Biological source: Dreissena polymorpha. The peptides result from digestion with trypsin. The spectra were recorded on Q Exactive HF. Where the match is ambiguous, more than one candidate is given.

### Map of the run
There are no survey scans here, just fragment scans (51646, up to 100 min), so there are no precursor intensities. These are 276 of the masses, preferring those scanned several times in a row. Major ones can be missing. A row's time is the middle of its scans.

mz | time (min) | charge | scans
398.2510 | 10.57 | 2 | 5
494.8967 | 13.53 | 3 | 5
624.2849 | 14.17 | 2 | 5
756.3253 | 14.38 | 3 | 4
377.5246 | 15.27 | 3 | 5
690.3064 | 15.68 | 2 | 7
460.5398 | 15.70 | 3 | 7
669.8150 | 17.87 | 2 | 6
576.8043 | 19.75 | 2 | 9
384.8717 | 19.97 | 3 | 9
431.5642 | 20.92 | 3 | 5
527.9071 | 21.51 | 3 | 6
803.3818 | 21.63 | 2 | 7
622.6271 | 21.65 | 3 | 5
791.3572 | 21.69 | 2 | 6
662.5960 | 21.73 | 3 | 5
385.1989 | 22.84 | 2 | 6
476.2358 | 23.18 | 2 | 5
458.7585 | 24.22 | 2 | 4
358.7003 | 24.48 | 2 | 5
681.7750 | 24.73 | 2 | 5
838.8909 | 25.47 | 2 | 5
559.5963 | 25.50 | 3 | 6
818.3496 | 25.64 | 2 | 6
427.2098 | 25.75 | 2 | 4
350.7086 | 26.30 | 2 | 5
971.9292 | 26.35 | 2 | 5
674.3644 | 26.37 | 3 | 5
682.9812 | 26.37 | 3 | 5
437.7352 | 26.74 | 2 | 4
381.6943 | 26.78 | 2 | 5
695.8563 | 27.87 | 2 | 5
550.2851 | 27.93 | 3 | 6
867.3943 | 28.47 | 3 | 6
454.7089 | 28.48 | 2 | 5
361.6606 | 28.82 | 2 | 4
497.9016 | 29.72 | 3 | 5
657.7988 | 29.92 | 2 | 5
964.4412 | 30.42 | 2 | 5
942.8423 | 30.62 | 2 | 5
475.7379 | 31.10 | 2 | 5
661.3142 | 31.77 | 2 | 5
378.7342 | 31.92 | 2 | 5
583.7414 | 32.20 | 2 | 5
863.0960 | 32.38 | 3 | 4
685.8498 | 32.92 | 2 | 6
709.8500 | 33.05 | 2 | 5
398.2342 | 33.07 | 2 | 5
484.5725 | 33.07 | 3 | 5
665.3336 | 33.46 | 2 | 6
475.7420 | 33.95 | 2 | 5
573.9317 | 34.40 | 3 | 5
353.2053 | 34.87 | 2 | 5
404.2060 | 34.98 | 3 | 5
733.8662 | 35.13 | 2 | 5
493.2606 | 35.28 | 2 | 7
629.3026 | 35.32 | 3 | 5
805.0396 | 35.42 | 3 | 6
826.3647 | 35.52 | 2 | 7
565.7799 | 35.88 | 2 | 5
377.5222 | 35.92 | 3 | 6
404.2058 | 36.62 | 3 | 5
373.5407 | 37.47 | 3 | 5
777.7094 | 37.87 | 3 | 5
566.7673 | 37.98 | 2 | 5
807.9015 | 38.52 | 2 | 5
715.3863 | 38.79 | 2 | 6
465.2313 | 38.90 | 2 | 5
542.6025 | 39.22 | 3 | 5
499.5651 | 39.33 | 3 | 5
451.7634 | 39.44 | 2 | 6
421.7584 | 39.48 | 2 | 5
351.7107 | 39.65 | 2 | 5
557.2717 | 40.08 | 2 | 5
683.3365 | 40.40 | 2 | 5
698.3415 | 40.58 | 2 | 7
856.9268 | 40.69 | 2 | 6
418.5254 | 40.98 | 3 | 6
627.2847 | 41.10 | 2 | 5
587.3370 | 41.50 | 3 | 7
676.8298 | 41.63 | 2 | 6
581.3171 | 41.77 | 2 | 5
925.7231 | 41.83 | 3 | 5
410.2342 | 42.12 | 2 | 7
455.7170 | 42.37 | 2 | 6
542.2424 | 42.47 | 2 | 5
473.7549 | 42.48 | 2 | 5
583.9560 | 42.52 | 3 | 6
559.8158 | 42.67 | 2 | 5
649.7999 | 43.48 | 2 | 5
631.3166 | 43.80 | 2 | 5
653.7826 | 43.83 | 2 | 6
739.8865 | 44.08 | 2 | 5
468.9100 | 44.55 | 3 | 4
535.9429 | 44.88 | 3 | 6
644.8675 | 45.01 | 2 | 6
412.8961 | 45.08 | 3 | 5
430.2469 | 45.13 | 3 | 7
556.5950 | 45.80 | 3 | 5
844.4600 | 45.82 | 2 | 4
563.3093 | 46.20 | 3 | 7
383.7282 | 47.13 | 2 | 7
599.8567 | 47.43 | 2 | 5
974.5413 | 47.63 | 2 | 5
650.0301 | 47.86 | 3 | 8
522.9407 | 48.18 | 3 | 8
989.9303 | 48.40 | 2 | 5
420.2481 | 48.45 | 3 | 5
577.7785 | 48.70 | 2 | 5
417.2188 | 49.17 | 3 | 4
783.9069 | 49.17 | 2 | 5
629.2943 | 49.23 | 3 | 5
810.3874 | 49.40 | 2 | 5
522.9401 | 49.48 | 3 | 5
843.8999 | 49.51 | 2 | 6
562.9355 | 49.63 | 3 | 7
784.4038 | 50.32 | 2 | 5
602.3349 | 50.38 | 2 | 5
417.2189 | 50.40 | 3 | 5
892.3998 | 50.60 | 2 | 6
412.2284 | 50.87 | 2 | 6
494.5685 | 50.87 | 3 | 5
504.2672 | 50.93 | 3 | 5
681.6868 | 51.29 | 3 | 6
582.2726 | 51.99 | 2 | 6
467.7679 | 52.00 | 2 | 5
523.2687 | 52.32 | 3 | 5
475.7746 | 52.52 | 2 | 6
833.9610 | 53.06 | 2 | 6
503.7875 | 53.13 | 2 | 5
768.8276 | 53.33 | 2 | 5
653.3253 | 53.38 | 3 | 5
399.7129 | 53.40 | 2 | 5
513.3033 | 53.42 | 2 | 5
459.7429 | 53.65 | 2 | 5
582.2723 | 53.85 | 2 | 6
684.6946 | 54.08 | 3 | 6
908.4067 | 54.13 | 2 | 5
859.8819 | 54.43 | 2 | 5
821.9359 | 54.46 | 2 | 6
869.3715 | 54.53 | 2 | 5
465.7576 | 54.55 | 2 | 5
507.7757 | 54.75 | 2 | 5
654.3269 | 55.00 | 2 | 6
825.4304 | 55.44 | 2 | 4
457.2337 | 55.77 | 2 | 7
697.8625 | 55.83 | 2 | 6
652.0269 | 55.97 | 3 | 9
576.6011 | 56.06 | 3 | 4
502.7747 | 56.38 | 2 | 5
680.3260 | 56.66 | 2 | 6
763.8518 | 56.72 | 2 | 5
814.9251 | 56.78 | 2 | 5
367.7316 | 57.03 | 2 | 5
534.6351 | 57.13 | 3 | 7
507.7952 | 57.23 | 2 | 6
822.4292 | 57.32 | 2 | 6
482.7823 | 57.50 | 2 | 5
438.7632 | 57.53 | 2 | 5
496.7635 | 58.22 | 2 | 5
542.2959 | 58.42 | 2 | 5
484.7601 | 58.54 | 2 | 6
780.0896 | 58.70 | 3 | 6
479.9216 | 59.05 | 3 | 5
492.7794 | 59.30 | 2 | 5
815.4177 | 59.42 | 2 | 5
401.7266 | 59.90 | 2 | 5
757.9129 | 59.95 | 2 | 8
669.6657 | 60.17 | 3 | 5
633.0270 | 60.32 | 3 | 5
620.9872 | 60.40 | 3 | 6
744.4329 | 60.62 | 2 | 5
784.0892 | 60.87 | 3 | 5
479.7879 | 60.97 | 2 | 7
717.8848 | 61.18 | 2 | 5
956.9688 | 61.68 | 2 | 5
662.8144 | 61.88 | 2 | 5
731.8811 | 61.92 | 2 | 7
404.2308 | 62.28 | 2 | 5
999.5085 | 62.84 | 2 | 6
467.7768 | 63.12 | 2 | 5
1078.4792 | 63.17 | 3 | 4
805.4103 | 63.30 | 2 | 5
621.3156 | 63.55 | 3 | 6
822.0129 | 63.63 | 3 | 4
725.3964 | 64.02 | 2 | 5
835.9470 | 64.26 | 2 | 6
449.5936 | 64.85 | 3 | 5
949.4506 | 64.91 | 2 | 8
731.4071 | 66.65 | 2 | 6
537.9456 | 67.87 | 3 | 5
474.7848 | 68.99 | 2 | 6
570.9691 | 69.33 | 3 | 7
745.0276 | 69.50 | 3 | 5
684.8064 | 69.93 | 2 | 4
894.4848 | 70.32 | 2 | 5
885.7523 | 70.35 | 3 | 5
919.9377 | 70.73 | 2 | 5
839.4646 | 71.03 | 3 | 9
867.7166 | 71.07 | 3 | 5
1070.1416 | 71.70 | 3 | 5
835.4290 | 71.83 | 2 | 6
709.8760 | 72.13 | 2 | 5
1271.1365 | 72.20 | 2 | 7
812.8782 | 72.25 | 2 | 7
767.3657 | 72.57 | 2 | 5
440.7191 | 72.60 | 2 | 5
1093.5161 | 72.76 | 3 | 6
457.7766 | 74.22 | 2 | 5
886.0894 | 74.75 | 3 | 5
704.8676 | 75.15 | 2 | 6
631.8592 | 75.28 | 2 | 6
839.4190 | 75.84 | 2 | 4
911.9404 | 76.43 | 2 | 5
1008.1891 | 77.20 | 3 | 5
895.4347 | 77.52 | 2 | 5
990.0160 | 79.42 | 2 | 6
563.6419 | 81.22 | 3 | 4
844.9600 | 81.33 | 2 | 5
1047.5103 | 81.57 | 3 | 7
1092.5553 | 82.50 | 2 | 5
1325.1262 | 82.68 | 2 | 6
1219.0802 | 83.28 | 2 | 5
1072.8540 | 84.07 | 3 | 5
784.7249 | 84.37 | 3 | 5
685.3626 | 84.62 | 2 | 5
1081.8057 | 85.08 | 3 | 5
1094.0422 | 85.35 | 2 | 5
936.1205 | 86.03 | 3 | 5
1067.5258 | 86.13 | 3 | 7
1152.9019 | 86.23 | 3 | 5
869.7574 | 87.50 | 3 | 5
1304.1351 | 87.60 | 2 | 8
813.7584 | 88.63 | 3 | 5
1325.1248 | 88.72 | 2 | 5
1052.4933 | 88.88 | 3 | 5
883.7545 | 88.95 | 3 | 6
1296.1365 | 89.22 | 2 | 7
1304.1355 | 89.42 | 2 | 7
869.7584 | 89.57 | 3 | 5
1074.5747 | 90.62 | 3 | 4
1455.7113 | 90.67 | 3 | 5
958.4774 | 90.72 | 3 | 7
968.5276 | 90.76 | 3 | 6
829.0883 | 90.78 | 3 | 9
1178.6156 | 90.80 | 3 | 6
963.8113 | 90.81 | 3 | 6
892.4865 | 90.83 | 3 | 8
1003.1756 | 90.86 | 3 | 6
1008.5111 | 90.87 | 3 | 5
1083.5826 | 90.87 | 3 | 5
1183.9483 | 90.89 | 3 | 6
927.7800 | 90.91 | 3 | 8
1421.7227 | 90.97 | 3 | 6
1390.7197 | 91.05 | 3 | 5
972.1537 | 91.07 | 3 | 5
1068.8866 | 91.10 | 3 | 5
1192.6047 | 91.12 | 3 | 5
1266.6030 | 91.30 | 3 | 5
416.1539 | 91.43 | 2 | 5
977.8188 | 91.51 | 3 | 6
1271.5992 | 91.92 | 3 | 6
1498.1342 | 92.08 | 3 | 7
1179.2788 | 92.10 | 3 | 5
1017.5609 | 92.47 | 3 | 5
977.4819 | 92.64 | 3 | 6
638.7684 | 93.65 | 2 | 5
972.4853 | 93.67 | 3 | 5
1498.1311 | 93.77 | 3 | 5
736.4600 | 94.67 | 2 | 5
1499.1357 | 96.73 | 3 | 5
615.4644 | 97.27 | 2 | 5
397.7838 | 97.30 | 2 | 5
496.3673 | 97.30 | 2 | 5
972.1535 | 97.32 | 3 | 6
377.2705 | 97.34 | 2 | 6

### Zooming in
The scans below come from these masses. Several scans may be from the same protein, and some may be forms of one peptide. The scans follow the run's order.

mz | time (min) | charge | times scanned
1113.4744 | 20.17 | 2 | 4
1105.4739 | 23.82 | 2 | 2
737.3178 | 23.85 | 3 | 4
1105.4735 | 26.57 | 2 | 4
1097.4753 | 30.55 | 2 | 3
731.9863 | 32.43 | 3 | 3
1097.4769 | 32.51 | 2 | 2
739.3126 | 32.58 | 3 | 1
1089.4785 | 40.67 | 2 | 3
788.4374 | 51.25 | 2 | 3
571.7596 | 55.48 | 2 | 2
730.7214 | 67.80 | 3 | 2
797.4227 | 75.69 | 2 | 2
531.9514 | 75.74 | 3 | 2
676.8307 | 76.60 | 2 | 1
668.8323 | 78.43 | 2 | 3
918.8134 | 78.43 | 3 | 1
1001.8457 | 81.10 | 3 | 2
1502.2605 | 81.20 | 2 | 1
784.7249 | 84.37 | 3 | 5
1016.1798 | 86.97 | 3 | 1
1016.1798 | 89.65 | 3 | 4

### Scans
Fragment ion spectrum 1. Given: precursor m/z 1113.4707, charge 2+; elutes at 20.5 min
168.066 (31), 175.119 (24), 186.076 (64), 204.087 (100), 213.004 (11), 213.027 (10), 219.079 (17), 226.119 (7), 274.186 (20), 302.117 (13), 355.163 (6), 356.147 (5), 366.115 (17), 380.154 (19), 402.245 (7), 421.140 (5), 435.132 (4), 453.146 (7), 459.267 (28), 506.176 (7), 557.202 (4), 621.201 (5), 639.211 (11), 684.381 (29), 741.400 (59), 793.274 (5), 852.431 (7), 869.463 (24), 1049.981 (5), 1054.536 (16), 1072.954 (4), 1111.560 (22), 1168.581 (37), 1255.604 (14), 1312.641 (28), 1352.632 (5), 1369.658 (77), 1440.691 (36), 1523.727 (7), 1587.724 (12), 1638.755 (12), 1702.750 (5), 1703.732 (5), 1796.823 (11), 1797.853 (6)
Peak labels: 175.119 = y1; 219.079 = internal M[Oxidation]A; 226.119 = internal PQ; 274.186 = y2; 366.115 = b3; 402.245 = y3; 421.140 = internal SADM[Oxidation]; 435.132 = b4-H2O; 453.146 = b4; 459.267 = y4; 506.176 = b5-H2O; 621.201 = b6-H2O; 639.211 = b6; 684.381 = y6; 741.400 = y7; 852.431 = y8-NH3; 869.463 = y8; 1054.536 = y10; 1111.560 = y11; 1168.581 = y12; 1255.604 = y13; 1312.641 = y14; 1352.632 = y15-NH3; 1369.658 = y15; 1440.691 = y16; 1523.727 = y17-CH4SO; 1587.724 = y17; 1638.755 = y18-CH4SO; 1702.750 = y18; 1796.823 = y20-CH4SO
Suggested sequence: MAM[Dioxidation]SADM[Oxidation]AGGSGGGQQGPQGQVR (weak); else M[Dioxidation]AMSADM[Oxidation]AGGSGGGQQGPQGQVR (very weak)
The site of the modification is ambiguous.
Protein: Uncharacterized protein (DPMN_108715, A0A9D4K9F4)

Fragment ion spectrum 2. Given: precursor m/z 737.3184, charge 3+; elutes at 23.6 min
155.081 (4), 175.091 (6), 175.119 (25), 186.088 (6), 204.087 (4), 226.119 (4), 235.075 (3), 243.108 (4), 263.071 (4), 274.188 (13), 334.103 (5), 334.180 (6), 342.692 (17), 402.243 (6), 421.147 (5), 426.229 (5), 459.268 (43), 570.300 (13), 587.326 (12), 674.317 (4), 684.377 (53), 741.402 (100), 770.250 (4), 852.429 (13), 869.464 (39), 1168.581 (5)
Peak labels: 155.081 = internal GP; 175.091 = a2; 175.119 = y1; 186.088 = internal GQ; 226.119 = internal PQ; 235.075 = internal M[Oxidation]S; 243.108 = internal GGQ; 263.071 = internal DM[Oxidation]; 274.188 = y2; 334.180 = y6-NH3++; 342.692 = y6++; 402.243 = y3; 459.268 = y4; 570.300 = y5-NH3; 587.326 = y5; 684.377 = y6; 741.402 = y7; 770.250 = b7; 852.429 = y8-NH3; 869.464 = y8; 1168.581 = y12
Suggested sequence: MAM[Oxidation]SADM[Oxidation]AGGSGGGQQGPQGQVR (weak); else M[Oxidation]AMSADM[Oxidation]AGGSGGGQQGPQGQVR (very weak); else M[Oxidation]AM[Oxidation]SADMAGGSGGGQQGPQGQVR (very weak)
The site of the modification is ambiguous.
Protein: Uncharacterized protein (DPMN_108715, A0A9D4K9F4)

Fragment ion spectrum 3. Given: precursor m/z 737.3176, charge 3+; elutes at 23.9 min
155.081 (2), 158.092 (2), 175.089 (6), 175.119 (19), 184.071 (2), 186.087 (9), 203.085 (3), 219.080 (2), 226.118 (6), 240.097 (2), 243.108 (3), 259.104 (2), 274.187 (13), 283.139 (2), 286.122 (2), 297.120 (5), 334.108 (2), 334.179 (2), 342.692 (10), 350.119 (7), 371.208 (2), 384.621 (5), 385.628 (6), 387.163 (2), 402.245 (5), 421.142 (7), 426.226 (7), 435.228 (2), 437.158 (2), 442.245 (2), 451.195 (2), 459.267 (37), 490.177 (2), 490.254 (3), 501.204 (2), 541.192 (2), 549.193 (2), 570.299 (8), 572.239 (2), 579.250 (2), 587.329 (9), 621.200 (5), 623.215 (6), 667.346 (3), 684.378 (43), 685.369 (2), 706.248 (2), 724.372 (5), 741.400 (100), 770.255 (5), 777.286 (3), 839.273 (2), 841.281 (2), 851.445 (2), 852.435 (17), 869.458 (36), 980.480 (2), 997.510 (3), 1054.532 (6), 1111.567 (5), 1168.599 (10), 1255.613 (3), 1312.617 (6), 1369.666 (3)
Peak labels: 155.081 = internal GP; 158.092 = y1-NH3; 175.089 = a2; 175.119 = y1; 186.087 = internal GQ; 203.085 = b2; 219.080 = internal AM[Oxidation]; 226.118 = internal PQ; 243.108 = internal GGQ; 259.104 = internal GGSG; 274.187 = y2; 283.139 = internal QGP; 286.122 = b3-CH4SO; 334.108 = internal ADM[Oxidation]; 334.179 = y6-NH3++; 342.692 = y6++; 350.119 = b3; 371.208 = y7++; 402.245 = y3; 435.228 = y8++; 437.158 = b4; 442.245 = y4-NH3; 459.267 = y4; 490.177 = b5-H2O; 570.299 = y5-NH3; 587.329 = y5; 623.215 = b6; 667.346 = y6-NH3; 684.378 = y6; 724.372 = y7-NH3; 741.400 = y7; 770.255 = b7; 777.286 = b8-CH4SO; 841.281 = b8; 852.435 = y8-NH3; 869.458 = y8; 980.480 = y9-NH3; 997.510 = y9; 1054.532 = y10; 1111.567 = y11; 1168.599 = y12; 1255.613 = y13; 1312.617 = y14; 1369.666 = y15
Suggested sequence: MAM[Oxidation]SADM[Oxidation]AGGSGGGQQGPQGQVR (moderate); else M[Oxidation]AMSADM[Oxidation]AGGSGGGQQGPQGQVR (very weak)
The site of the modification is ambiguous.
Protein: Uncharacterized protein (DPMN_108715, A0A9D4K9F4)

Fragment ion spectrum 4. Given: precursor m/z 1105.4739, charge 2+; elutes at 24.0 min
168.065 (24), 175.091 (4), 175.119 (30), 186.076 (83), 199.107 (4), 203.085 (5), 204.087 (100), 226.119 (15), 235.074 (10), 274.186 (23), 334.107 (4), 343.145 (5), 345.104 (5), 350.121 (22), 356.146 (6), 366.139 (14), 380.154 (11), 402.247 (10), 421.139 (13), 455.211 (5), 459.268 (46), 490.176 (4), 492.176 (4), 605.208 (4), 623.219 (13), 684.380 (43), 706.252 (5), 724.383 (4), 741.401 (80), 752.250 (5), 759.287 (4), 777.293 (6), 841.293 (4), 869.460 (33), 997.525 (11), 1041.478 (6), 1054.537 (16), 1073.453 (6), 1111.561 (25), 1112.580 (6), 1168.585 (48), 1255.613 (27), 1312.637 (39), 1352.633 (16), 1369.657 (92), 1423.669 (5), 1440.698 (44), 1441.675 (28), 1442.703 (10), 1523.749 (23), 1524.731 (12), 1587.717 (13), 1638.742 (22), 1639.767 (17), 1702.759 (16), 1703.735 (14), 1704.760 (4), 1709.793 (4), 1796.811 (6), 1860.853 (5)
Peak labels: 175.091 = a2; 175.119 = y1; 203.085 = b2; 226.119 = internal PQ; 235.074 = internal M[Oxidation]S; 274.186 = y2; 334.107 = internal ADM[Oxidation]; 350.121 = b3; 402.247 = y3; 421.139 = internal M[Oxidation]SAD; 459.268 = y4; 490.176 = b5-H2O; 605.208 = b6-H2O; 623.219 = b6; 684.380 = y6; 706.252 = b7-CH4SO; 741.401 = y7; 777.293 = b8-CH4SO; 841.293 = b8; 869.460 = y8; 997.525 = y9; 1054.537 = y10; 1111.561 = y11; 1168.585 = y12; 1255.613 = y13; 1312.637 = y14; 1352.633 = y15-NH3; 1369.657 = y15; 1423.669 = y16-NH3; 1440.698 = y16; 1587.717 = y17; 1702.759 = y18; 1709.793 = y19-CH4SO
Suggested sequence: MAM[Oxidation]SADM[Oxidation]AGGSGGGQQGPQGQVR (strong)
Protein: Uncharacterized protein (DPMN_108715, A0A9D4K9F4)

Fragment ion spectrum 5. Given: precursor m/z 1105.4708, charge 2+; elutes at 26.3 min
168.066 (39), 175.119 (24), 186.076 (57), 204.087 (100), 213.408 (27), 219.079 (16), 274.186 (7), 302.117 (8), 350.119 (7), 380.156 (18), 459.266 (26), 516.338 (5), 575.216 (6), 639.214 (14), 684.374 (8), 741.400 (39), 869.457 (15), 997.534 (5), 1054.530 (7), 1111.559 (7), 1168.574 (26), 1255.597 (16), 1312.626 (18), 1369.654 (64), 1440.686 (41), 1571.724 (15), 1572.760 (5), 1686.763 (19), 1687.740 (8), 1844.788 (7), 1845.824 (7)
Same precursor as scan 4, but 2 min later. A modification may sit on another residue here, which would move the fragments between the two sites. The peaks in common include that scan's y9, y10, y11, y12, y13, y14, y15 and y16.
Peak labels: 175.119 = y1; 219.079 = b2; 274.186 = y2; 302.117 = b3-CH4SO; 459.266 = y4; 639.214 = b6; 684.374 = y6; 741.400 = y7; 869.457 = y8; 997.534 = y9; 1054.530 = y10; 1111.559 = y11; 1168.574 = y12; 1255.597 = y13; 1312.626 = y14; 1369.654 = y15; 1440.686 = y16; 1571.724 = y17; 1686.763 = y18
Suggested sequence: M[Oxidation]AM[Oxidation]SADMAGGSGGGQQGPQGQVR (very strong)
Protein: Uncharacterized protein (DPMN_108715, A0A9D4K9F4)

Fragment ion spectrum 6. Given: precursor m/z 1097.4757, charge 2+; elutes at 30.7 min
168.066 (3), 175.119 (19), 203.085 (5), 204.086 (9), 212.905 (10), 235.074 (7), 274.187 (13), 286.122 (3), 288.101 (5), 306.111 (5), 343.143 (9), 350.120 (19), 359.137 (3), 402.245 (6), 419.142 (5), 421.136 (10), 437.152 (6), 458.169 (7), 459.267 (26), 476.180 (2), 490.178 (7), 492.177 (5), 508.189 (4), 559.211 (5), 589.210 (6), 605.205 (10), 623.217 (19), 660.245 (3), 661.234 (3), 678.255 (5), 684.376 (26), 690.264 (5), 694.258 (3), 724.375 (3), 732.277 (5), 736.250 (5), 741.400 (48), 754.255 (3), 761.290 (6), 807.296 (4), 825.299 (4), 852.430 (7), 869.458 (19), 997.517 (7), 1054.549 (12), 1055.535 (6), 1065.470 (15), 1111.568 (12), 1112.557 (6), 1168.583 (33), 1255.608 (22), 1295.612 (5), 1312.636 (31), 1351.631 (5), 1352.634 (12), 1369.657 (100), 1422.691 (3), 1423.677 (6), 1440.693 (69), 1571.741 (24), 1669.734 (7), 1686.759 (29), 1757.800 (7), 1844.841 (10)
Compared with scan 5, this peptide measures about 15.99 Da lighter. Shared peaks include that scan's y11, y12, y13, y14, y15, y16, y17 and y18. Moved by the same mass: that scan's b2 to 203.085, b6 to 623.217.
Peak labels: 175.119 = y1; 203.085 = b2; 235.074 = internal M[Oxidation]S; 274.187 = y2; 286.122 = b3-CH4SO; 288.101 = internal AM[Oxidation]S-H2O; 306.111 = internal AM[Oxidation]S; 350.120 = b3; 402.245 = y3; 419.142 = b4-H2O; 421.136 = internal M[Oxidation]SAD; 437.152 = b4; 459.267 = y4; 490.178 = b5-H2O; 508.189 = b5; 605.205 = b6-H2O; 623.217 = b6; 684.376 = y6; 724.375 = y7-NH3; 736.250 = b7-H2O; 741.400 = y7; 754.255 = b7; 761.290 = b8-CH4SO; 825.299 = b8; 852.430 = y8-NH3; 869.458 = y8; 997.517 = y9; 1054.549 = y10; 1065.470 = prec-CH4SO++; 1111.568 = y11; 1168.583 = y12; 1255.608 = y13; 1295.612 = y14-NH3; 1312.636 = y14; 1352.634 = y15-NH3; 1369.657 = y15; 1422.691 = y16-H2O; 1423.677 = y16-NH3; 1440.693 = y16; 1571.741 = y17; 1669.734 = y18-NH3; 1686.759 = y18; 1757.800 = y19; 1844.841 = y20
Suggested sequence: MAM[Oxidation]SADMAGGSGGGQQGPQGQVR (strong)
Protein: Uncharacterized protein (DPMN_108715, A0A9D4K9F4)

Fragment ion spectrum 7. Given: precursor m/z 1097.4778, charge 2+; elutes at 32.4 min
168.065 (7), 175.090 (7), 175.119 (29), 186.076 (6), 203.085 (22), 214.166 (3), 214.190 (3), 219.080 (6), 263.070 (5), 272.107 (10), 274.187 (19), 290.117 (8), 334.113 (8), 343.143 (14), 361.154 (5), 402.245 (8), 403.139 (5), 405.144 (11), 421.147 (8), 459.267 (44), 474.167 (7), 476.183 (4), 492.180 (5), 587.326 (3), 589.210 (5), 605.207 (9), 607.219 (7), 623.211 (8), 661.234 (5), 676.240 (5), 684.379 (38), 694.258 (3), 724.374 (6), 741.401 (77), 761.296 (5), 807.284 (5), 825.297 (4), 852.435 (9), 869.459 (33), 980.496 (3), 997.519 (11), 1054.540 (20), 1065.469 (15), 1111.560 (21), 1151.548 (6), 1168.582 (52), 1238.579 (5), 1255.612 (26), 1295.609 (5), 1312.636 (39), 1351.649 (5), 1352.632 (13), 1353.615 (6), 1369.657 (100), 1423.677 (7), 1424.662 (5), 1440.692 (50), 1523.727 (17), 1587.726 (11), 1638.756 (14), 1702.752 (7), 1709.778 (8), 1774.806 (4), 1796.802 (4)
Same precursor as scan 6, but 2 min later. A modification may sit on another residue here, which would move the fragments between the two sites. Shared peaks include that scan's y9, y10, y11, y12, y13, y14, y15 and y16.
Peak labels: 175.090 = a2; 175.119 = y1; 203.085 = b2; 219.080 = internal MS; 263.070 = internal DM[Oxidation]; 272.107 = internal AMS-H2O; 274.187 = y2; 290.117 = internal AMS; 361.154 = internal AMSA; 402.245 = y3; 405.144 = internal MSAD; 459.267 = y4; 587.326 = y5; 589.210 = b6-H2O; 607.219 = b6; 684.379 = y6; 724.374 = y7-NH3; 741.401 = y7; 761.296 = b8-CH4SO; 807.284 = b8-H2O; 825.297 = b8; 852.435 = y8-NH3; 869.459 = y8; 980.496 = y9-NH3; 997.519 = y9; 1054.540 = y10; 1065.469 = prec-CH4SO++; 1111.560 = y11; 1151.548 = y12-NH3; 1168.582 = y12; 1238.579 = y13-NH3; 1255.612 = y13; 1295.609 = y14-NH3; 1312.636 = y14; 1351.649 = y15-H2O; 1352.632 = y15-NH3; 1369.657 = y15; 1423.677 = y16-NH3; 1440.692 = y16; 1523.727 = y17-CH4SO; 1587.726 = y17; 1638.756 = y18-CH4SO; 1702.752 = y18
Suggested sequence: MAMSADM[Oxidation]AGGSGGGQQGPQGQVR (strong)
Protein: Uncharacterized protein (DPMN_108715, A0A9D4K9F4)

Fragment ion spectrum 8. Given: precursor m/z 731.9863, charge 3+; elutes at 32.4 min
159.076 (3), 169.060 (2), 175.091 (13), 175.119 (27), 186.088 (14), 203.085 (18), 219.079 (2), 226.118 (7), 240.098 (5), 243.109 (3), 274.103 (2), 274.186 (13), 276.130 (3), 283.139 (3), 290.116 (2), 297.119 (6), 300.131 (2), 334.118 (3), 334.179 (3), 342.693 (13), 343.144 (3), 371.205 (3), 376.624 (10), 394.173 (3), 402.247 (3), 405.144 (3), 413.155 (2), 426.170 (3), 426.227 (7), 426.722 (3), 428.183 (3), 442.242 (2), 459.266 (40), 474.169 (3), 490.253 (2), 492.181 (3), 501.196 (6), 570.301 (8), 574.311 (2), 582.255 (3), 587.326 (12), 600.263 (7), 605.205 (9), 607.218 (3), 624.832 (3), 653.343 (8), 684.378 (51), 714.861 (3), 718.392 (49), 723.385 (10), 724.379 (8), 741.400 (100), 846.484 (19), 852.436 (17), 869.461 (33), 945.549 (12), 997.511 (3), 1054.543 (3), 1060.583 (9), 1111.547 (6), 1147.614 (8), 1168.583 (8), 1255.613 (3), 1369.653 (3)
The same neutral mass as scan 6, at another charge, but 2 min later. A modification may sit on another residue here, which would move the fragments between the two sites. The peaks in common include that scan's y7, y8, y9, y10, y11, y12, y13 and y15.
Peak labels: 159.076 = internal SA; 175.091 = a2; 175.119 = y1; 186.088 = internal GQ; 203.085 = b2; 219.079 = internal MS; 226.118 = internal PQ; 243.109 = internal GGQ; 274.103 = internal SAD; 274.186 = y2; 283.139 = internal QGP; 290.116 = internal AMS; 300.131 = internal GGGQ; 334.179 = y6-NH3++; 342.693 = y6++; 371.205 = y7++; 402.247 = y3; 405.144 = internal MSAD; 426.722 = y8-NH3++; 442.242 = y4-NH3; 459.266 = y4; 570.301 = y5-NH3; 587.326 = y5; 607.218 = b6; 684.378 = y6; 724.379 = y7-NH3; 741.400 = y7; 852.436 = y8-NH3; 869.461 = y8; 997.511 = y9; 1054.543 = y10; 1111.547 = y11; 1168.583 = y12; 1255.613 = y13; 1369.653 = y15
Suggested sequence: MAMSADM[Oxidation]AGGSGGGQQGPQGQVR (weak); else MAM[Oxidation]SADMAGGSGGGQQGPQGQVR (very weak)
The site of the modification is ambiguous.
Protein: Uncharacterized protein (DPMN_108715, A0A9D4K9F4)

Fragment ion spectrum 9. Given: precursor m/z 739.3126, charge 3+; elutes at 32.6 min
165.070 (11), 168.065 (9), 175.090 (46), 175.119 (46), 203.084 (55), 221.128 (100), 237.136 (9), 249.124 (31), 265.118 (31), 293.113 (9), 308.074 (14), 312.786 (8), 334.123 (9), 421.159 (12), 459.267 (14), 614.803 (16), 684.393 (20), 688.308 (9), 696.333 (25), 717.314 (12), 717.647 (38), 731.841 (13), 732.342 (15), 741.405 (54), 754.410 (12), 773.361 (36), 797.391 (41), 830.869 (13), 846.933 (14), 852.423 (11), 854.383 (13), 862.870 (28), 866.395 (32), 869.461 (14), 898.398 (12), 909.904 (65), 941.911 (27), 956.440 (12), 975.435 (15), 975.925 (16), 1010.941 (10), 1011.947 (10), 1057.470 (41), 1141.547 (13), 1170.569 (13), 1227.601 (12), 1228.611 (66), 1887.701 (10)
Peak labels: none
Suggested sequence: not identified

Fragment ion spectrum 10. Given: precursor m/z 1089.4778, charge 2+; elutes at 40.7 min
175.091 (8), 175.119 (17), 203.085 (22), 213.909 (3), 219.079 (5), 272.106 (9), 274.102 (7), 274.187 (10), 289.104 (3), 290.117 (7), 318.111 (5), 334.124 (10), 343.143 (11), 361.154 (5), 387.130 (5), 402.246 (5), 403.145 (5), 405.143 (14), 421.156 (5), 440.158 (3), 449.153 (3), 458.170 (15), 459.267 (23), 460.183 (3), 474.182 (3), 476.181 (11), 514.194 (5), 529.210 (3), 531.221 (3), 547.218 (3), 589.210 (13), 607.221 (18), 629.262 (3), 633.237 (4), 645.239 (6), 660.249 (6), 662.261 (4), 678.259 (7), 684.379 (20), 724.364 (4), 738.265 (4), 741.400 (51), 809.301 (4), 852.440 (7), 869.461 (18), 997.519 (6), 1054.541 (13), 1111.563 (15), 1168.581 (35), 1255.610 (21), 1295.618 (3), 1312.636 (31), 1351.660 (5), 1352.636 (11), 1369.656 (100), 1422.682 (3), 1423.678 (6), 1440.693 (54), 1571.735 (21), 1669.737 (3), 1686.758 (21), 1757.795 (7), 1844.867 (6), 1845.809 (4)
Compared with scan 6, the neutral mass is about 16.00 Da lighter. Recurring here: scan 6's y12, y13, y14, y15, y16, y17, y18 and y19. Moved by the same mass: scan 6's b3 to 334.124, b4 to 421.156, b6 to 607.221, b7 to 738.265, b8 to 809.301.
Peak labels: 175.091 = a2; 175.119 = y1; 203.085 = b2; 219.079 = internal MS; 272.106 = internal AMS-H2O; 274.102 = internal SAD; 274.187 = y2; 290.117 = internal AMS; 318.111 = internal ADM; 334.124 = b3; 361.154 = internal AMSA; 402.246 = y3; 403.145 = b4-H2O; 405.143 = internal MSAD; 421.156 = b4; 459.267 = y4; 474.182 = b5-H2O; 589.210 = b6-H2O; 607.221 = b6; 684.379 = y6; 738.265 = b7; 741.400 = y7; 809.301 = b8; 852.440 = y8-NH3; 869.461 = y8; 997.519 = y9; 1054.541 = y10; 1111.563 = y11; 1168.581 = y12; 1255.610 = y13; 1295.618 = y14-NH3; 1312.636 = y14; 1352.636 = y15-NH3; 1369.656 = y15; 1422.682 = y16-H2O; 1423.678 = y16-NH3; 1440.693 = y16; 1571.735 = y17; 1669.737 = y18-NH3; 1686.758 = y18; 1757.795 = y19
Suggested sequence: MAMSADMAGGSGGGQQGPQGQVR (very strong)
Protein: Uncharacterized protein (DPMN_108715, A0A9D4K9F4)

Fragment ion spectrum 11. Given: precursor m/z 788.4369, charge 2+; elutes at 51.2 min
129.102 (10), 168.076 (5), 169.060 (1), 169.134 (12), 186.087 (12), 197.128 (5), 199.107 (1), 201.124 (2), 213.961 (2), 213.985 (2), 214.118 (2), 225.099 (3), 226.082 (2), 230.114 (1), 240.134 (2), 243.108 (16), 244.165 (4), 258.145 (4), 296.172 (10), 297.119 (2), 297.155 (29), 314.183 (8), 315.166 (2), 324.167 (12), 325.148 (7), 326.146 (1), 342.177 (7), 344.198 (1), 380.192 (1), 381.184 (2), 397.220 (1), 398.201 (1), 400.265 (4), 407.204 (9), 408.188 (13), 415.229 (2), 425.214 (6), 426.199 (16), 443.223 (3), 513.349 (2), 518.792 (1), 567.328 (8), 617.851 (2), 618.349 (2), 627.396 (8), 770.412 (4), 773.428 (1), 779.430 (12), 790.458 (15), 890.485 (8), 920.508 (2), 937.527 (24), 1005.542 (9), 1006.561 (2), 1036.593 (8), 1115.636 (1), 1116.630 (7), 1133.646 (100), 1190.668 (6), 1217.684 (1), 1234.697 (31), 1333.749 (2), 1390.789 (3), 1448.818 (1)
Peak labels: none
Suggested sequence: no reliable match

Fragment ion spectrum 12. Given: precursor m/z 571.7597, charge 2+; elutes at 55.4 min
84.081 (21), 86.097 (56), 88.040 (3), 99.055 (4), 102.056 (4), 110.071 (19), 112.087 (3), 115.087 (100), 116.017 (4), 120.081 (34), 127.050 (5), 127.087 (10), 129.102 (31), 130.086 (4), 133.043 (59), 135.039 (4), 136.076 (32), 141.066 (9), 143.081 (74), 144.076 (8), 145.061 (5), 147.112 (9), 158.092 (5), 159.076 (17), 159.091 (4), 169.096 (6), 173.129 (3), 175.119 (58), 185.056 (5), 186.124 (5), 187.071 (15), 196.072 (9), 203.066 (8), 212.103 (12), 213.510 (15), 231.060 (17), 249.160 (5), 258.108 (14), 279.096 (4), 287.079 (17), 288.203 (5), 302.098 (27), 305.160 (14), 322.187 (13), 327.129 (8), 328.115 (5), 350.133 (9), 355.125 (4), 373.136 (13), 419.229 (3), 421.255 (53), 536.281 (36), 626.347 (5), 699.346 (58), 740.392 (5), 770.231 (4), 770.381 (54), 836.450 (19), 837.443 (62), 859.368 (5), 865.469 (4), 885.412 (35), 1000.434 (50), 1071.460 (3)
Peak labels: 88.040 = imm D; 112.087 = imm R-NH3; 115.087 = a2; 120.081 = imm F; 136.076 = imm Y; 143.081 = b2; 158.092 = y1-NH3; 159.076 = internal AD-CO; 175.119 = y1; 187.071 = internal AD; 203.066 = internal DD-CO; 231.060 = internal DD; 258.108 = b3; 279.096 = internal YD; 302.098 = internal ADD; 305.160 = y2-NH3; 322.187 = y2; 350.133 = internal DAY; 355.125 = b4-H2O; 373.136 = b4; 421.255 = y3; 536.281 = y4; 699.346 = y5; 770.381 = y6; 885.412 = y7; 1000.434 = y8
Suggested sequence: AADDAYDVFR (very strong)
Protein: Uncharacterized protein (DPMN_108715, A0A9D4K9F4)

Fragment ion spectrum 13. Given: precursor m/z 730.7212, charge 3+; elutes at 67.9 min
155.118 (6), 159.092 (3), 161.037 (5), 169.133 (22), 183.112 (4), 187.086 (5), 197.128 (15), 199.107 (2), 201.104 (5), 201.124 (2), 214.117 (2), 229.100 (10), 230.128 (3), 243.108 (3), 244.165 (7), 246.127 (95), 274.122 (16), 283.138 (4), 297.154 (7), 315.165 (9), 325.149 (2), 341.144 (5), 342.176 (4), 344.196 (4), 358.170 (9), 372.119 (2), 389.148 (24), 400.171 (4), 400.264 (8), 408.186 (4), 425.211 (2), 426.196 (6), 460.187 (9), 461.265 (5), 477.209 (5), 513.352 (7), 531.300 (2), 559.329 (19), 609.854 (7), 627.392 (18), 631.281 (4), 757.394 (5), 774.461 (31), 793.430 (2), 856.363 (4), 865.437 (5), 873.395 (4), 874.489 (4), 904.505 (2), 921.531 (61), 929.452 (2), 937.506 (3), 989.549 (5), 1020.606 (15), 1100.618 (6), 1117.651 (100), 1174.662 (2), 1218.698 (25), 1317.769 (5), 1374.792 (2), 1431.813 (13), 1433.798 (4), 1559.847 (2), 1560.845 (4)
Peak labels: 169.133 = internal PV-CO; 183.112 = internal VT-H2O; 197.128 = internal PV; 199.107 = internal TP; 201.124 = internal VT; 214.117 = internal GGV; 243.108 = internal QGG; 244.165 = y2; 246.127 = a2; 274.122 = b2; 315.165 = internal GGVT; 342.176 = internal QGGV; 344.196 = internal PVF; 358.170 = internal DAK[Carbamyl]; 389.148 = b3; 400.171 = b7-NH3++; 400.264 = y3; 460.187 = b4; 461.265 = y7++; 513.352 = y4; 531.300 = internal FNIR; 559.329 = y9++; 609.854 = y10++; 627.392 = y5; 631.281 = b5; 774.461 = y6; 856.363 = b8-NH3; 873.395 = b8; 904.505 = y7-NH3; 921.531 = y7; 1020.606 = y8; 1100.618 = y9-NH3; 1117.651 = y9; 1218.698 = y10; 1317.769 = y11; 1374.792 = y12; 1431.813 = y13; 1559.847 = y14
Suggested sequence: C[Carbamidomethyl]IDAK[Carbamyl]QGGVTPVFFNIRPK (strong)
Protein: Uncharacterized protein (DPMN_108715, A0A9D4K9F4)

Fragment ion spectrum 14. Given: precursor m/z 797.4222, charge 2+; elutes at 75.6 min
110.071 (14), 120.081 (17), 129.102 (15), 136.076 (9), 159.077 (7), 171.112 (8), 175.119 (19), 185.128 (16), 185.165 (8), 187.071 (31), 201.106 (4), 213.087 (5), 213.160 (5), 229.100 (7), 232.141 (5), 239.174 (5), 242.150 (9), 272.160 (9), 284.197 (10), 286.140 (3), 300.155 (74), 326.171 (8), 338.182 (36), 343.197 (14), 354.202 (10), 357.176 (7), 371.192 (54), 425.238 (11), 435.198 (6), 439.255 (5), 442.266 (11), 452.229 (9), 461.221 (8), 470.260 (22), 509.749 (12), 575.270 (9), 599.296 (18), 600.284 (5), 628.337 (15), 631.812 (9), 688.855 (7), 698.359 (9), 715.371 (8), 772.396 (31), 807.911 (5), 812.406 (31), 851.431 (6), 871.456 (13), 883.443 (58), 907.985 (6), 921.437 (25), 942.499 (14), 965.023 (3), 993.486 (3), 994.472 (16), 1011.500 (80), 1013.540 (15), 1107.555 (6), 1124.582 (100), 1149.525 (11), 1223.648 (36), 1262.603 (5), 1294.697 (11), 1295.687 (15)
Peak labels: 120.081 = imm F; 136.076 = imm Y; 159.077 = a2; 171.112 = internal AV; 175.119 = y1; 185.128 = internal LA; 185.165 = internal VI-CO; 187.071 = b2; 213.160 = internal VI; 242.150 = internal IQ; 272.160 = a3; 284.197 = internal LAV; 300.155 = b3; 338.182 = y2; 343.197 = a4; 371.192 = b4; 435.198 = y3-NH3; 442.266 = a5; 452.229 = y3; 470.260 = b5; 599.296 = y4; 698.359 = y5; 812.406 = y6; 883.443 = y7; 994.472 = y8-NH3; 1011.500 = y8; 1107.555 = y9-NH3; 1124.582 = y9; 1223.648 = y10; 1294.697 = y11
Suggested sequence: GELAVIQANVFNYR (very strong)
Protein: Uncharacterized protein (DPMN_108715, A0A9D4K9F4)

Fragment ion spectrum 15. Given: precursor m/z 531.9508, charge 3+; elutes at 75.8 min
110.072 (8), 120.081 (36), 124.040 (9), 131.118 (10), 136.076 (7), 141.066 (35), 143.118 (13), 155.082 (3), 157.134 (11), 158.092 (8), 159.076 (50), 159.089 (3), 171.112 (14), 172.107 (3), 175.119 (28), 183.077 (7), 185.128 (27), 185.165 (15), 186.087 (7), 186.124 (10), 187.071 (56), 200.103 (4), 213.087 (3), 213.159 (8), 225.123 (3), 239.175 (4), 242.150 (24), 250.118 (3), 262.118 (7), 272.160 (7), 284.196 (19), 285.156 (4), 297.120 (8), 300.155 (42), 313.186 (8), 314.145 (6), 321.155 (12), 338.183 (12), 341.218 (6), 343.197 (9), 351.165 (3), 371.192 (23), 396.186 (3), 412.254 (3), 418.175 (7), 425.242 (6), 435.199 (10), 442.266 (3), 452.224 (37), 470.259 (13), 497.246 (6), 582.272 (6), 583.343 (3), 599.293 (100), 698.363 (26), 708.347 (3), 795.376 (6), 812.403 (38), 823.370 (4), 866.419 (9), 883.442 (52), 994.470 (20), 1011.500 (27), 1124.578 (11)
Same neutral mass as scan 14, in a different charge state and at about the same time. The peaks in common include that scan's y2, y3, y4, y5, y6, y7, y8 and y9.
Peak labels: 120.081 = imm F; 136.076 = imm Y; 143.118 = internal AV-CO; 157.134 = internal LA-CO; 158.092 = y1-NH3; 159.076 = a2; 171.112 = internal AV; 172.107 = internal QA-CO; 175.119 = y1; 185.128 = internal LA; 185.165 = internal VI-CO; 186.087 = internal AN; 187.071 = b2; 200.103 = internal QA; 213.159 = internal VI; 242.150 = internal IQ; 262.118 = internal FN; 272.160 = a3; 284.196 = internal LAV; 285.156 = internal ANV; 300.155 = b3; 313.186 = internal IQA; 314.145 = internal QAN; 321.155 = y2-NH3; 338.183 = y2; 341.218 = internal VIQ; 343.197 = a4; 371.192 = b4; 412.254 = internal AVIQ; 435.199 = y3-NH3; 442.266 = a5; 452.224 = y3; 470.259 = b5; 582.272 = y4-NH3; 583.343 = b6; 599.293 = y4; 698.363 = y5; 795.376 = y6-NH3; 812.403 = y6; 866.419 = y7-NH3; 883.442 = y7; 994.470 = y8-NH3; 1011.500 = y8; 1124.578 = y9
Suggested sequence: GELAVIQANVFNYR (very strong)
Protein: Uncharacterized protein (DPMN_108715, A0A9D4K9F4)

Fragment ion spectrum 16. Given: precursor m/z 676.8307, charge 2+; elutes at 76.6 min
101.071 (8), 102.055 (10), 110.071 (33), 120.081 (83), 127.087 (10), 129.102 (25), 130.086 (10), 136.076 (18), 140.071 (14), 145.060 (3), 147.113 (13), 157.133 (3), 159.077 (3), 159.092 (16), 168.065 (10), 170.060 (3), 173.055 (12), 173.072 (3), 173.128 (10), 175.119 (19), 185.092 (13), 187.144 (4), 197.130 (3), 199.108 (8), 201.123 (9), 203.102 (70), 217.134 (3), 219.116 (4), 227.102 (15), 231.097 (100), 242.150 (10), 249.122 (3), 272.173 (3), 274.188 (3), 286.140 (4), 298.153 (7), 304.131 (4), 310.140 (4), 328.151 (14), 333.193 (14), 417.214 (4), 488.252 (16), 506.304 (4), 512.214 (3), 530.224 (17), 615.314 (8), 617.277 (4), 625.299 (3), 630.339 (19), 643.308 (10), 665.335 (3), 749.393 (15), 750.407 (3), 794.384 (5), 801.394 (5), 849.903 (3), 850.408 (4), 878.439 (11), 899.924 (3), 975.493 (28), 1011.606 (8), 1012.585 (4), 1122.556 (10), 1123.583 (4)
Peak labels: 102.055 = imm E; 120.081 = imm F; 129.102 = y1-H2O; 130.086 = y1-NH3; 147.113 = y1; 159.092 = imm W; 199.108 = internal PE-CO; 203.102 = a2; 227.102 = internal PE; 231.097 = b2; 304.131 = internal TW[Oxidation]; 310.140 = internal PET-H2O; 328.151 = internal PET; 333.193 = y2; 417.214 = internal TW[Oxidation]L; 488.252 = y7++; 530.224 = internal PETW[Oxidation]; 630.339 = y4-H2O; 643.308 = internal PETW[Oxidation]L; 749.393 = y5; 878.439 = y6; 975.493 = y7; 1122.556 = y8
Suggested sequence: TEFPETW[Oxidation]LWK (moderate)
Protein: Uncharacterized protein (DPMN_108715, A0A9D4K9F4), if the peptide is right

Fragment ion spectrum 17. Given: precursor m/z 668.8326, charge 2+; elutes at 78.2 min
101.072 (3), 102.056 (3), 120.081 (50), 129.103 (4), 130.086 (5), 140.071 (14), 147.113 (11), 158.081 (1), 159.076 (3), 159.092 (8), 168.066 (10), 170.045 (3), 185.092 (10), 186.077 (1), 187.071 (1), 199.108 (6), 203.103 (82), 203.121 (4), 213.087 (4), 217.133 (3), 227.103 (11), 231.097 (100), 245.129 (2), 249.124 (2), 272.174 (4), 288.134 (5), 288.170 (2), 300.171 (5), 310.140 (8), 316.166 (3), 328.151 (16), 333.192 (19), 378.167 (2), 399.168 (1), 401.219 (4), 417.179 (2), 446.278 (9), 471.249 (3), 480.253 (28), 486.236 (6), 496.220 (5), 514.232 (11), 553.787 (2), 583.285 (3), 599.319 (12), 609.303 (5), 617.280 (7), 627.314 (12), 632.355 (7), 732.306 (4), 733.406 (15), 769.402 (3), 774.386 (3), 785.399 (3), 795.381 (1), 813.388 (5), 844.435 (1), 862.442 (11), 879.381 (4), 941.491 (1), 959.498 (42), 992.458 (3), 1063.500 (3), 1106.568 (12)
Peak labels: 102.056 = imm E; 120.081 = imm F; 129.103 = y1-H2O; 130.086 = y1-NH3; 147.113 = y1; 159.092 = imm W; 199.108 = internal PE-CO; 203.103 = a2; 213.087 = b2-H2O; 217.133 = internal FP-CO; 227.103 = internal PE; 231.097 = b2; 245.129 = internal FP; 288.134 = internal TW; 300.171 = internal WL; 310.140 = internal PET-H2O; 316.166 = y2-NH3; 328.151 = internal PET; 333.192 = y2; 378.167 = b3; 399.168 = internal ETW-H2O; 401.219 = internal TWL; 417.179 = internal ETW; 446.278 = y3; 471.249 = y7-H2O++; 480.253 = y7++; 514.232 = internal PETW; 553.787 = y8++; 609.303 = y9-H2O++; 627.314 = internal PETWL; 632.355 = y4; 733.406 = y5; 813.388 = internal PETWLW; 844.435 = y6-H2O; 862.442 = y6; 941.491 = y7-H2O; 959.498 = y7; 1106.568 = y8
Suggested sequence: TEFPETWLWK (very strong)
Protein: Uncharacterized protein (DPMN_108715, A0A9D4K9F4)
Apparently also in the isolation window: MVVTGAAAEIALFDAC[Carbamidomethyl]NPR, charge 3, m/z 669.33; its peaks: 272.174 = y2; 617.280 = y5; 732.306 = y6; 879.381 = y7; 992.458 = y8; 1063.500 = y9

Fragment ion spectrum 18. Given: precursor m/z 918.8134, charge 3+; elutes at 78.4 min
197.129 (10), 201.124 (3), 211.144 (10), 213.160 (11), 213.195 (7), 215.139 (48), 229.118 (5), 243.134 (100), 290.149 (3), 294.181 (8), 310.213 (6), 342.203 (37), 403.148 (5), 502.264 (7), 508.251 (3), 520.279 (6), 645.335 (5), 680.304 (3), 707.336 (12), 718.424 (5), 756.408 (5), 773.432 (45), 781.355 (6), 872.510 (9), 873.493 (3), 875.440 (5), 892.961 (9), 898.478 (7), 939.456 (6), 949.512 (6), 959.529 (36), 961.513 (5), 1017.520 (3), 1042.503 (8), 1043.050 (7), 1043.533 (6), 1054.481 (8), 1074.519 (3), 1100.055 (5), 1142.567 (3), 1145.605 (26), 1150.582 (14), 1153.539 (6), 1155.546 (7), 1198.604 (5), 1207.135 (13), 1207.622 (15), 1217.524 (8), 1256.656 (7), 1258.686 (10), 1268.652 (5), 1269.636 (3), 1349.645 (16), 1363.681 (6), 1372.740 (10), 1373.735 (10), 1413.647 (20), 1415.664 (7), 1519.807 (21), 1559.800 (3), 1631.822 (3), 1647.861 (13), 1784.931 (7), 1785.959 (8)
Peak labels: none
Suggested sequence: not identified

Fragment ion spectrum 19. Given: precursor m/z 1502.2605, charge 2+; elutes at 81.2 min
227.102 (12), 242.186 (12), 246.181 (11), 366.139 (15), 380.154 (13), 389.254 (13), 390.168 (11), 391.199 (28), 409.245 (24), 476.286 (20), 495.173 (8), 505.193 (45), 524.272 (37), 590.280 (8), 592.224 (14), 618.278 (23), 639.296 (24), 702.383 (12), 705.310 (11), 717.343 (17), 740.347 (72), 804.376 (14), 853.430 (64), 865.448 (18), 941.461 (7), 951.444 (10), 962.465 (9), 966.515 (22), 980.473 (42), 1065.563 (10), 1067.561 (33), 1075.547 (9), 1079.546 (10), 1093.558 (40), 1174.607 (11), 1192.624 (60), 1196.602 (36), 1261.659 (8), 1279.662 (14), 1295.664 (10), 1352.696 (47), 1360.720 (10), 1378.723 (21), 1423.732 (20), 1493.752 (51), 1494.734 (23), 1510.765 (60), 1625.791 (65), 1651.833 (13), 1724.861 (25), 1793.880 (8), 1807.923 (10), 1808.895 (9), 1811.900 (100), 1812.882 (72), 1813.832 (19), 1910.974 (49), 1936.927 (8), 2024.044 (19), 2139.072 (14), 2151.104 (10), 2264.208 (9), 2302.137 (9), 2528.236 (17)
Peak labels: 227.102 = internal PE; 242.186 = b2; 246.181 = y2; 389.254 = b3; 390.168 = internal PEY; 409.245 = y3; 476.286 = b4; 495.173 = internal TDDY; 505.193 = internal PEYD; 524.272 = y4; 618.278 = internal PEYDI; 639.296 = y5; 702.383 = b6; 717.343 = internal PEYDIV; 740.347 = y6; 853.430 = y7; 865.448 = b7; 962.465 = b8-H2O; 966.515 = y8; 980.473 = b8; 1065.563 = a9; 1067.561 = y9; 1075.547 = b9-H2O; 1093.558 = b9; 1174.607 = b10-H2O; 1192.624 = b10; 1196.602 = y10; 1261.659 = b11-H2O; 1279.662 = b11; 1295.664 = y11; 1352.696 = y12; 1360.720 = b12-H2O; 1378.723 = b12; 1423.732 = y13; 1493.752 = b13; 1510.765 = y14; 1625.791 = y15; 1651.833 = b15; 1724.861 = y16; 1793.880 = y17-H2O; 1807.923 = b17; 1811.900 = y17; 1910.974 = y18; 2024.044 = y19; 2139.072 = y20; 2151.104 = b20; 2302.137 = y21; 2528.236 = y23
Suggested sequence: LKFSPEYDIVSVDSAGVETIITDDYVK (very strong)
Protein: Uncharacterized protein (DPMN_108715, A0A9D4K9F4)

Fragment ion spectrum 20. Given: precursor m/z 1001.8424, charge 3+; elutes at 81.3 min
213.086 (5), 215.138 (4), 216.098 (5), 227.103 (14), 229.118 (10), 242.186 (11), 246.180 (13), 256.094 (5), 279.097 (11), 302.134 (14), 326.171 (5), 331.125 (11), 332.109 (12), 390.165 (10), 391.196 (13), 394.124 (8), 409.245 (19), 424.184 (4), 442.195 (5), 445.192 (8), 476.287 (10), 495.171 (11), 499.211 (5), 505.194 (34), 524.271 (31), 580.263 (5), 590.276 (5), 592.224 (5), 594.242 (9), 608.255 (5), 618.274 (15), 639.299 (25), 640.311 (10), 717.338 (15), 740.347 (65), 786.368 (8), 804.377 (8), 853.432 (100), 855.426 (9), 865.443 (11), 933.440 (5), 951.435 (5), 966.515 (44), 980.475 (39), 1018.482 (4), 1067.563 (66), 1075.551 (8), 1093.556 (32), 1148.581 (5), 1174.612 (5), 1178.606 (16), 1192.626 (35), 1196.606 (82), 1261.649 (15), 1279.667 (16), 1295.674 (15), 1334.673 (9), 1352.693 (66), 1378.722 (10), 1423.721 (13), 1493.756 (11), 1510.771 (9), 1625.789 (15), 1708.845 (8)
The same neutral mass as scan 19, in a different charge state and at about the same time. The peaks in common include scan 19's y8, y9, y10, y11, y12, y13, y14 and y15.
Peak labels: 215.138 = internal TI; 216.098 = internal SAG; 227.103 = internal PE; 229.118 = internal DI; 242.186 = b2; 246.180 = y2; 279.097 = internal YD; 302.134 = internal SVD; 331.125 = internal DSAG; 332.109 = internal TDD; 390.165 = internal PEY; 394.124 = internal DDY; 409.245 = y3; 445.192 = internal ITDD; 476.287 = b4; 495.171 = internal TDDY; 505.194 = internal PEYD; 524.271 = y4; 618.274 = internal PEYDI; 639.299 = y5; 740.347 = y6; 853.432 = y7; 865.443 = b7; 966.515 = y8; 980.475 = b8; 1067.563 = y9; 1075.551 = b9-H2O; 1093.556 = b9; 1174.612 = b10-H2O; 1178.606 = y10-H2O; 1192.626 = b10; 1196.606 = y10; 1261.649 = b11-H2O; 1279.667 = b11; 1295.674 = y11; 1334.673 = y12-H2O; 1352.693 = y12; 1378.722 = b12; 1423.721 = y13; 1493.756 = b13; 1510.771 = y14; 1625.789 = y15; 1708.845 = b16
Suggested sequence: LKFSPEYDIVSVDSAGVETIITDDYVK (very strong)
Protein: Uncharacterized protein (DPMN_108715, A0A9D4K9F4)

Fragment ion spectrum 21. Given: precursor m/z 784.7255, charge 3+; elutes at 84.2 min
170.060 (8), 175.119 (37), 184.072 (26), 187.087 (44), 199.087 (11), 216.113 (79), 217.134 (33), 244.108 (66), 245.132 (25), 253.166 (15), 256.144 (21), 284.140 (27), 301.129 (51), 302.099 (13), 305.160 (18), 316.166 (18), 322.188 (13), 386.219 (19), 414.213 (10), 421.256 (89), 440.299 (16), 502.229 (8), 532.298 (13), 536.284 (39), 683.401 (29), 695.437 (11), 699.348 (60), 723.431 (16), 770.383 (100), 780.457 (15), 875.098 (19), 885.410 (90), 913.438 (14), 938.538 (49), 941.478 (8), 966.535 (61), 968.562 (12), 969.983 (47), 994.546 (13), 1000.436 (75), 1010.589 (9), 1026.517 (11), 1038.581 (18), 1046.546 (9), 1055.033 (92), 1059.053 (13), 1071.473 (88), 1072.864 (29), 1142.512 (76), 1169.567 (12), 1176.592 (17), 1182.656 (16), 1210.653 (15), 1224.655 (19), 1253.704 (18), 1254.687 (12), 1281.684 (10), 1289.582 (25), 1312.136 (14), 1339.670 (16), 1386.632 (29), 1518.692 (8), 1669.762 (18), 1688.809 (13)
Relative to scan 12, this peptide measures about 1209.65 Da heavier. Recurring here: scan 12's y1, y2, y3, y4, y5, y6, y7 and y8.
Peak labels: 175.119 = y1; 216.113 = a2; 244.108 = b2; 256.144 = internal PW-CO; 284.140 = internal PW; 301.129 = b3; 302.099 = internal ADD; 305.160 = y2-NH3; 316.166 = internal PFA; 322.188 = y2; 386.219 = a4; 414.213 = b4; 421.256 = y3; 440.299 = internal GIIR; 502.229 = internal PFAAD; 532.298 = b9++; 536.284 = y4; 683.401 = b6; 699.348 = y5; 770.383 = y6; 780.457 = b7; 885.410 = y7; 913.438 = y15++; 938.538 = a8; 966.535 = b8; 969.983 = y16++; 1000.436 = y8; 1026.517 = y17++; 1055.033 = y18++; 1071.473 = y9; 1142.512 = y10; 1182.656 = a10; 1210.653 = b10; 1281.684 = b11; 1289.582 = y11; 1386.632 = y12; 1669.762 = y14
Suggested sequence: GWGIIRPWPFAADDAYDVFR (very strong)
Protein: Uncharacterized protein (DPMN_108715, A0A9D4K9F4)

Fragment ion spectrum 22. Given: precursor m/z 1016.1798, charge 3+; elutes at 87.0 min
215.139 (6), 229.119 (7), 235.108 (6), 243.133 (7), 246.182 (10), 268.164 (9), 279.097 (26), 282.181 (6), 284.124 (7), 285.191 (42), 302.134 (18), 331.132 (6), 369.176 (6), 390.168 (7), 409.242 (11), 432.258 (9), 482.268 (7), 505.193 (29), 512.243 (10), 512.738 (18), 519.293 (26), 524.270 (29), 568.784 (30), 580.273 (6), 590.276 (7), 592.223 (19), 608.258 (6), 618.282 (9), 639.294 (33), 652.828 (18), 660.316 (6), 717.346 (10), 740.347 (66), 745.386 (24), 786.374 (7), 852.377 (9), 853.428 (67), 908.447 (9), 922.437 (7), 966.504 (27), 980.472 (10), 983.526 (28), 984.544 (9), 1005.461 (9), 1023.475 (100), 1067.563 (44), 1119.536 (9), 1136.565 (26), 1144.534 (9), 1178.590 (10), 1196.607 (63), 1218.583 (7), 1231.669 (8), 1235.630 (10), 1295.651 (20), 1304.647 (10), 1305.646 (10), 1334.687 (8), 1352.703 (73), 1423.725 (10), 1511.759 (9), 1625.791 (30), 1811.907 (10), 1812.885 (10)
Compared with scan 19, this peptide measures about 43.01 Da heavier. Shared peaks include that scan's y8, y9, y10, y11, y12, y13, y15 and y17. Shifted by that mass: scan 19's b2 to 285.191, b3 to 432.258, b4 to 519.293, b6 to 745.386, b7 to 908.447.
Peak labels: 215.139 = internal TI; 229.119 = internal DI; 235.108 = internal FS; 246.182 = y2; 268.164 = b2-NH3; 279.097 = internal YD; 284.124 = internal SVD-H2O; 285.191 = b2; 302.134 = internal SVD; 390.168 = internal PEY; 409.242 = y3; 432.258 = b3; 505.193 = internal PEYD; 512.243 = b8++; 519.293 = b4; 524.270 = y4; 568.784 = b9++; 639.294 = y5; 652.828 = b11-H2O++; 717.346 = internal PEYDIV; 740.347 = y6; 745.386 = b6; 853.428 = y7; 908.447 = b7; 966.504 = y8; 1005.461 = b8-H2O; 1023.475 = b8; 1067.563 = y9; 1119.536 = b9-NH3; 1136.565 = b9; 1178.590 = y10-H2O; 1196.607 = y10; 1218.583 = b10-NH3; 1235.630 = b10; 1295.651 = y11; 1304.647 = b11-H2O; 1305.646 = b11-NH3; 1334.687 = y12-H2O; 1352.703 = y12; 1423.725 = y13; 1625.791 = y15; 1811.907 = y17
Suggested sequence: LK[Carbamyl]FSPEYDIVSVDSAGVETIITDDYVK (moderate); else [Carbamyl]-LKFSPEYDIVSVDSAGVETIITDDYVK (very weak)
The site of the modification is ambiguous.
Protein: Uncharacterized protein (DPMN_108715, A0A9D4K9F4)

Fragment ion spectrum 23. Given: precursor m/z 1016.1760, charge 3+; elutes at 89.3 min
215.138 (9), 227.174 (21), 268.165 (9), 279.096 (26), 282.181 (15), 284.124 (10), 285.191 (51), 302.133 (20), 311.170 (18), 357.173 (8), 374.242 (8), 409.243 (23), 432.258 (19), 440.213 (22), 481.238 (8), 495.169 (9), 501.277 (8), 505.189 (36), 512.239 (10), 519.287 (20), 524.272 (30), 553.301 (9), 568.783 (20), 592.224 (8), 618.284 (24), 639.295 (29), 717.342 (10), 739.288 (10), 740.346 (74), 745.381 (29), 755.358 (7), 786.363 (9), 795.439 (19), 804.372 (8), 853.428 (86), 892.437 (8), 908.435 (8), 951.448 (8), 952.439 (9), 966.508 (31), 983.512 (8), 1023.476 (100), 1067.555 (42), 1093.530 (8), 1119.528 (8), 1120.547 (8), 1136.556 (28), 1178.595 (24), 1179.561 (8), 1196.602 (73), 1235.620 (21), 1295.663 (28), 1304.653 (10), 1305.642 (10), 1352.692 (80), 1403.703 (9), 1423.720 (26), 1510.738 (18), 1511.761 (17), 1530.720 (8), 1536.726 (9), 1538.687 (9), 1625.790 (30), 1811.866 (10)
Against scan 19, this peptide measures about 43.00 Da heavier. The peaks in common include that scan's y9, y10, y11, y12, y13, y14, y15 and y17. Shifted by that mass: that scan's b2 to 285.191, b3 to 432.258, b4 to 519.287, b6 to 745.381, b7 to 908.435.
Peak labels: 215.138 = internal TI; 227.174 = internal II; 268.165 = b2-NH3; 279.096 = internal YD; 284.124 = internal SVD-H2O; 285.191 = b2; 302.133 = internal SVD; 357.173 = internal AGVE; 409.243 = y3; 432.258 = b3; 495.169 = internal TDDY; 501.277 = b4-H2O; 505.189 = internal PEYD; 512.239 = b8++; 519.287 = b4; 524.272 = y4; 568.783 = b9++; 639.295 = y5; 717.342 = internal PEYDIV; 740.346 = y6; 745.381 = b6; 853.428 = y7; 908.435 = b7; 966.508 = y8; 1023.476 = b8; 1067.555 = y9; 1119.528 = b9-NH3; 1136.556 = b9; 1178.595 = y10-H2O; 1179.561 = y10-NH3; 1196.602 = y10; 1235.620 = b10; 1295.663 = y11; 1304.653 = b11-H2O; 1305.642 = b11-NH3; 1352.692 = y12; 1403.703 = b12-H2O; 1423.720 = y13; 1510.738 = y14; 1536.726 = b13; 1625.790 = y15; 1811.866 = y17
Suggested sequence: LK[Carbamyl]FSPEYDIVSVDSAGVETIITDDYVK (moderate); else [Carbamyl]-LKFSPEYDIVSVDSAGVETIITDDYVK (very weak)
The site of the modification is ambiguous.
Protein: Uncharacterized protein (DPMN_108715, A0A9D4K9F4)

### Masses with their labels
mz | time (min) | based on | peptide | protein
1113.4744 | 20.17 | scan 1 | MAM[Dioxidation]SADM[Oxidation]AGGSGGGQQGPQGQVR (site uncertain) | Uncharacterized protein (A0A9D4K9F4)
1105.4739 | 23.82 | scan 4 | MAM[Oxidation]SADM[Oxidation]AGGSGGGQQGPQGQVR | Uncharacterized protein (A0A9D4K9F4)
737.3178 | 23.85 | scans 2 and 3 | MAM[Oxidation]SADM[Oxidation]AGGSGGGQQGPQGQVR (site uncertain) | Uncharacterized protein (A0A9D4K9F4)
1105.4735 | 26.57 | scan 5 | M[Oxidation]AM[Oxidation]SADMAGGSGGGQQGPQGQVR | Uncharacterized protein (A0A9D4K9F4)
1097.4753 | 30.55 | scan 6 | MAM[Oxidation]SADMAGGSGGGQQGPQGQVR | Uncharacterized protein (A0A9D4K9F4)
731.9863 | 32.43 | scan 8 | MAMSADM[Oxidation]AGGSGGGQQGPQGQVR (site uncertain) | Uncharacterized protein (A0A9D4K9F4)
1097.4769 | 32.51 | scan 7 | MAMSADM[Oxidation]AGGSGGGQQGPQGQVR | Uncharacterized protein (A0A9D4K9F4)
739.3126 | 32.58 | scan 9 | unknown | -
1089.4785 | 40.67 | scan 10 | MAMSADMAGGSGGGQQGPQGQVR | Uncharacterized protein (A0A9D4K9F4)
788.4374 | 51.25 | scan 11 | unknown | -
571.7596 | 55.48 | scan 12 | AADDAYDVFR | Uncharacterized protein (A0A9D4K9F4)
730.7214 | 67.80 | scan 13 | C[Carbamidomethyl]IDAK[Carbamyl]QGGVTPVFFNIRPK | Uncharacterized protein (A0A9D4K9F4)
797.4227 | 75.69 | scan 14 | GELAVIQANVFNYR | Uncharacterized protein (A0A9D4K9F4)
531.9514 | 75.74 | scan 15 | GELAVIQANVFNYR | Uncharacterized protein (A0A9D4K9F4)
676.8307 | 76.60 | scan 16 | TEFPETW[Oxidation]LWK (uncertain) | Uncharacterized protein (A0A9D4K9F4), if the peptide is right
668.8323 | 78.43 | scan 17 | TEFPETWLWK | Uncharacterized protein (A0A9D4K9F4)
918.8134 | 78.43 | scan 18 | unknown | -
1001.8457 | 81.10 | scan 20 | LKFSPEYDIVSVDSAGVETIITDDYVK | Uncharacterized protein (A0A9D4K9F4)
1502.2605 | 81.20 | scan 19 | LKFSPEYDIVSVDSAGVETIITDDYVK | Uncharacterized protein (A0A9D4K9F4)
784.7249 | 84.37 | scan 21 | GWGIIRPWPFAADDAYDVFR | Uncharacterized protein (A0A9D4K9F4)
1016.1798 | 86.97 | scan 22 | LK[Carbamyl]FSPEYDIVSVDSAGVETIITDDYVK (site uncertain) | Uncharacterized protein (A0A9D4K9F4)
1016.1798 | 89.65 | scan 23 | LK[Carbamyl]FSPEYDIVSVDSAGVETIITDDYVK (site uncertain) | Uncharacterized protein (A0A9D4K9F4)

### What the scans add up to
- Scans 1, 2, 3, 4, 5, 6, 7, 8, 10, 12, 13, 14, 15, 17, 19, 20, 21, 22 and 23: 7 peptides of Uncharacterized protein (DPMN_108715, A0A9D4K9F4). These scans cover residues 672-691, 729-761, 824-837 and 849-894 of its 1146 residues. Scan 16 may belong here too.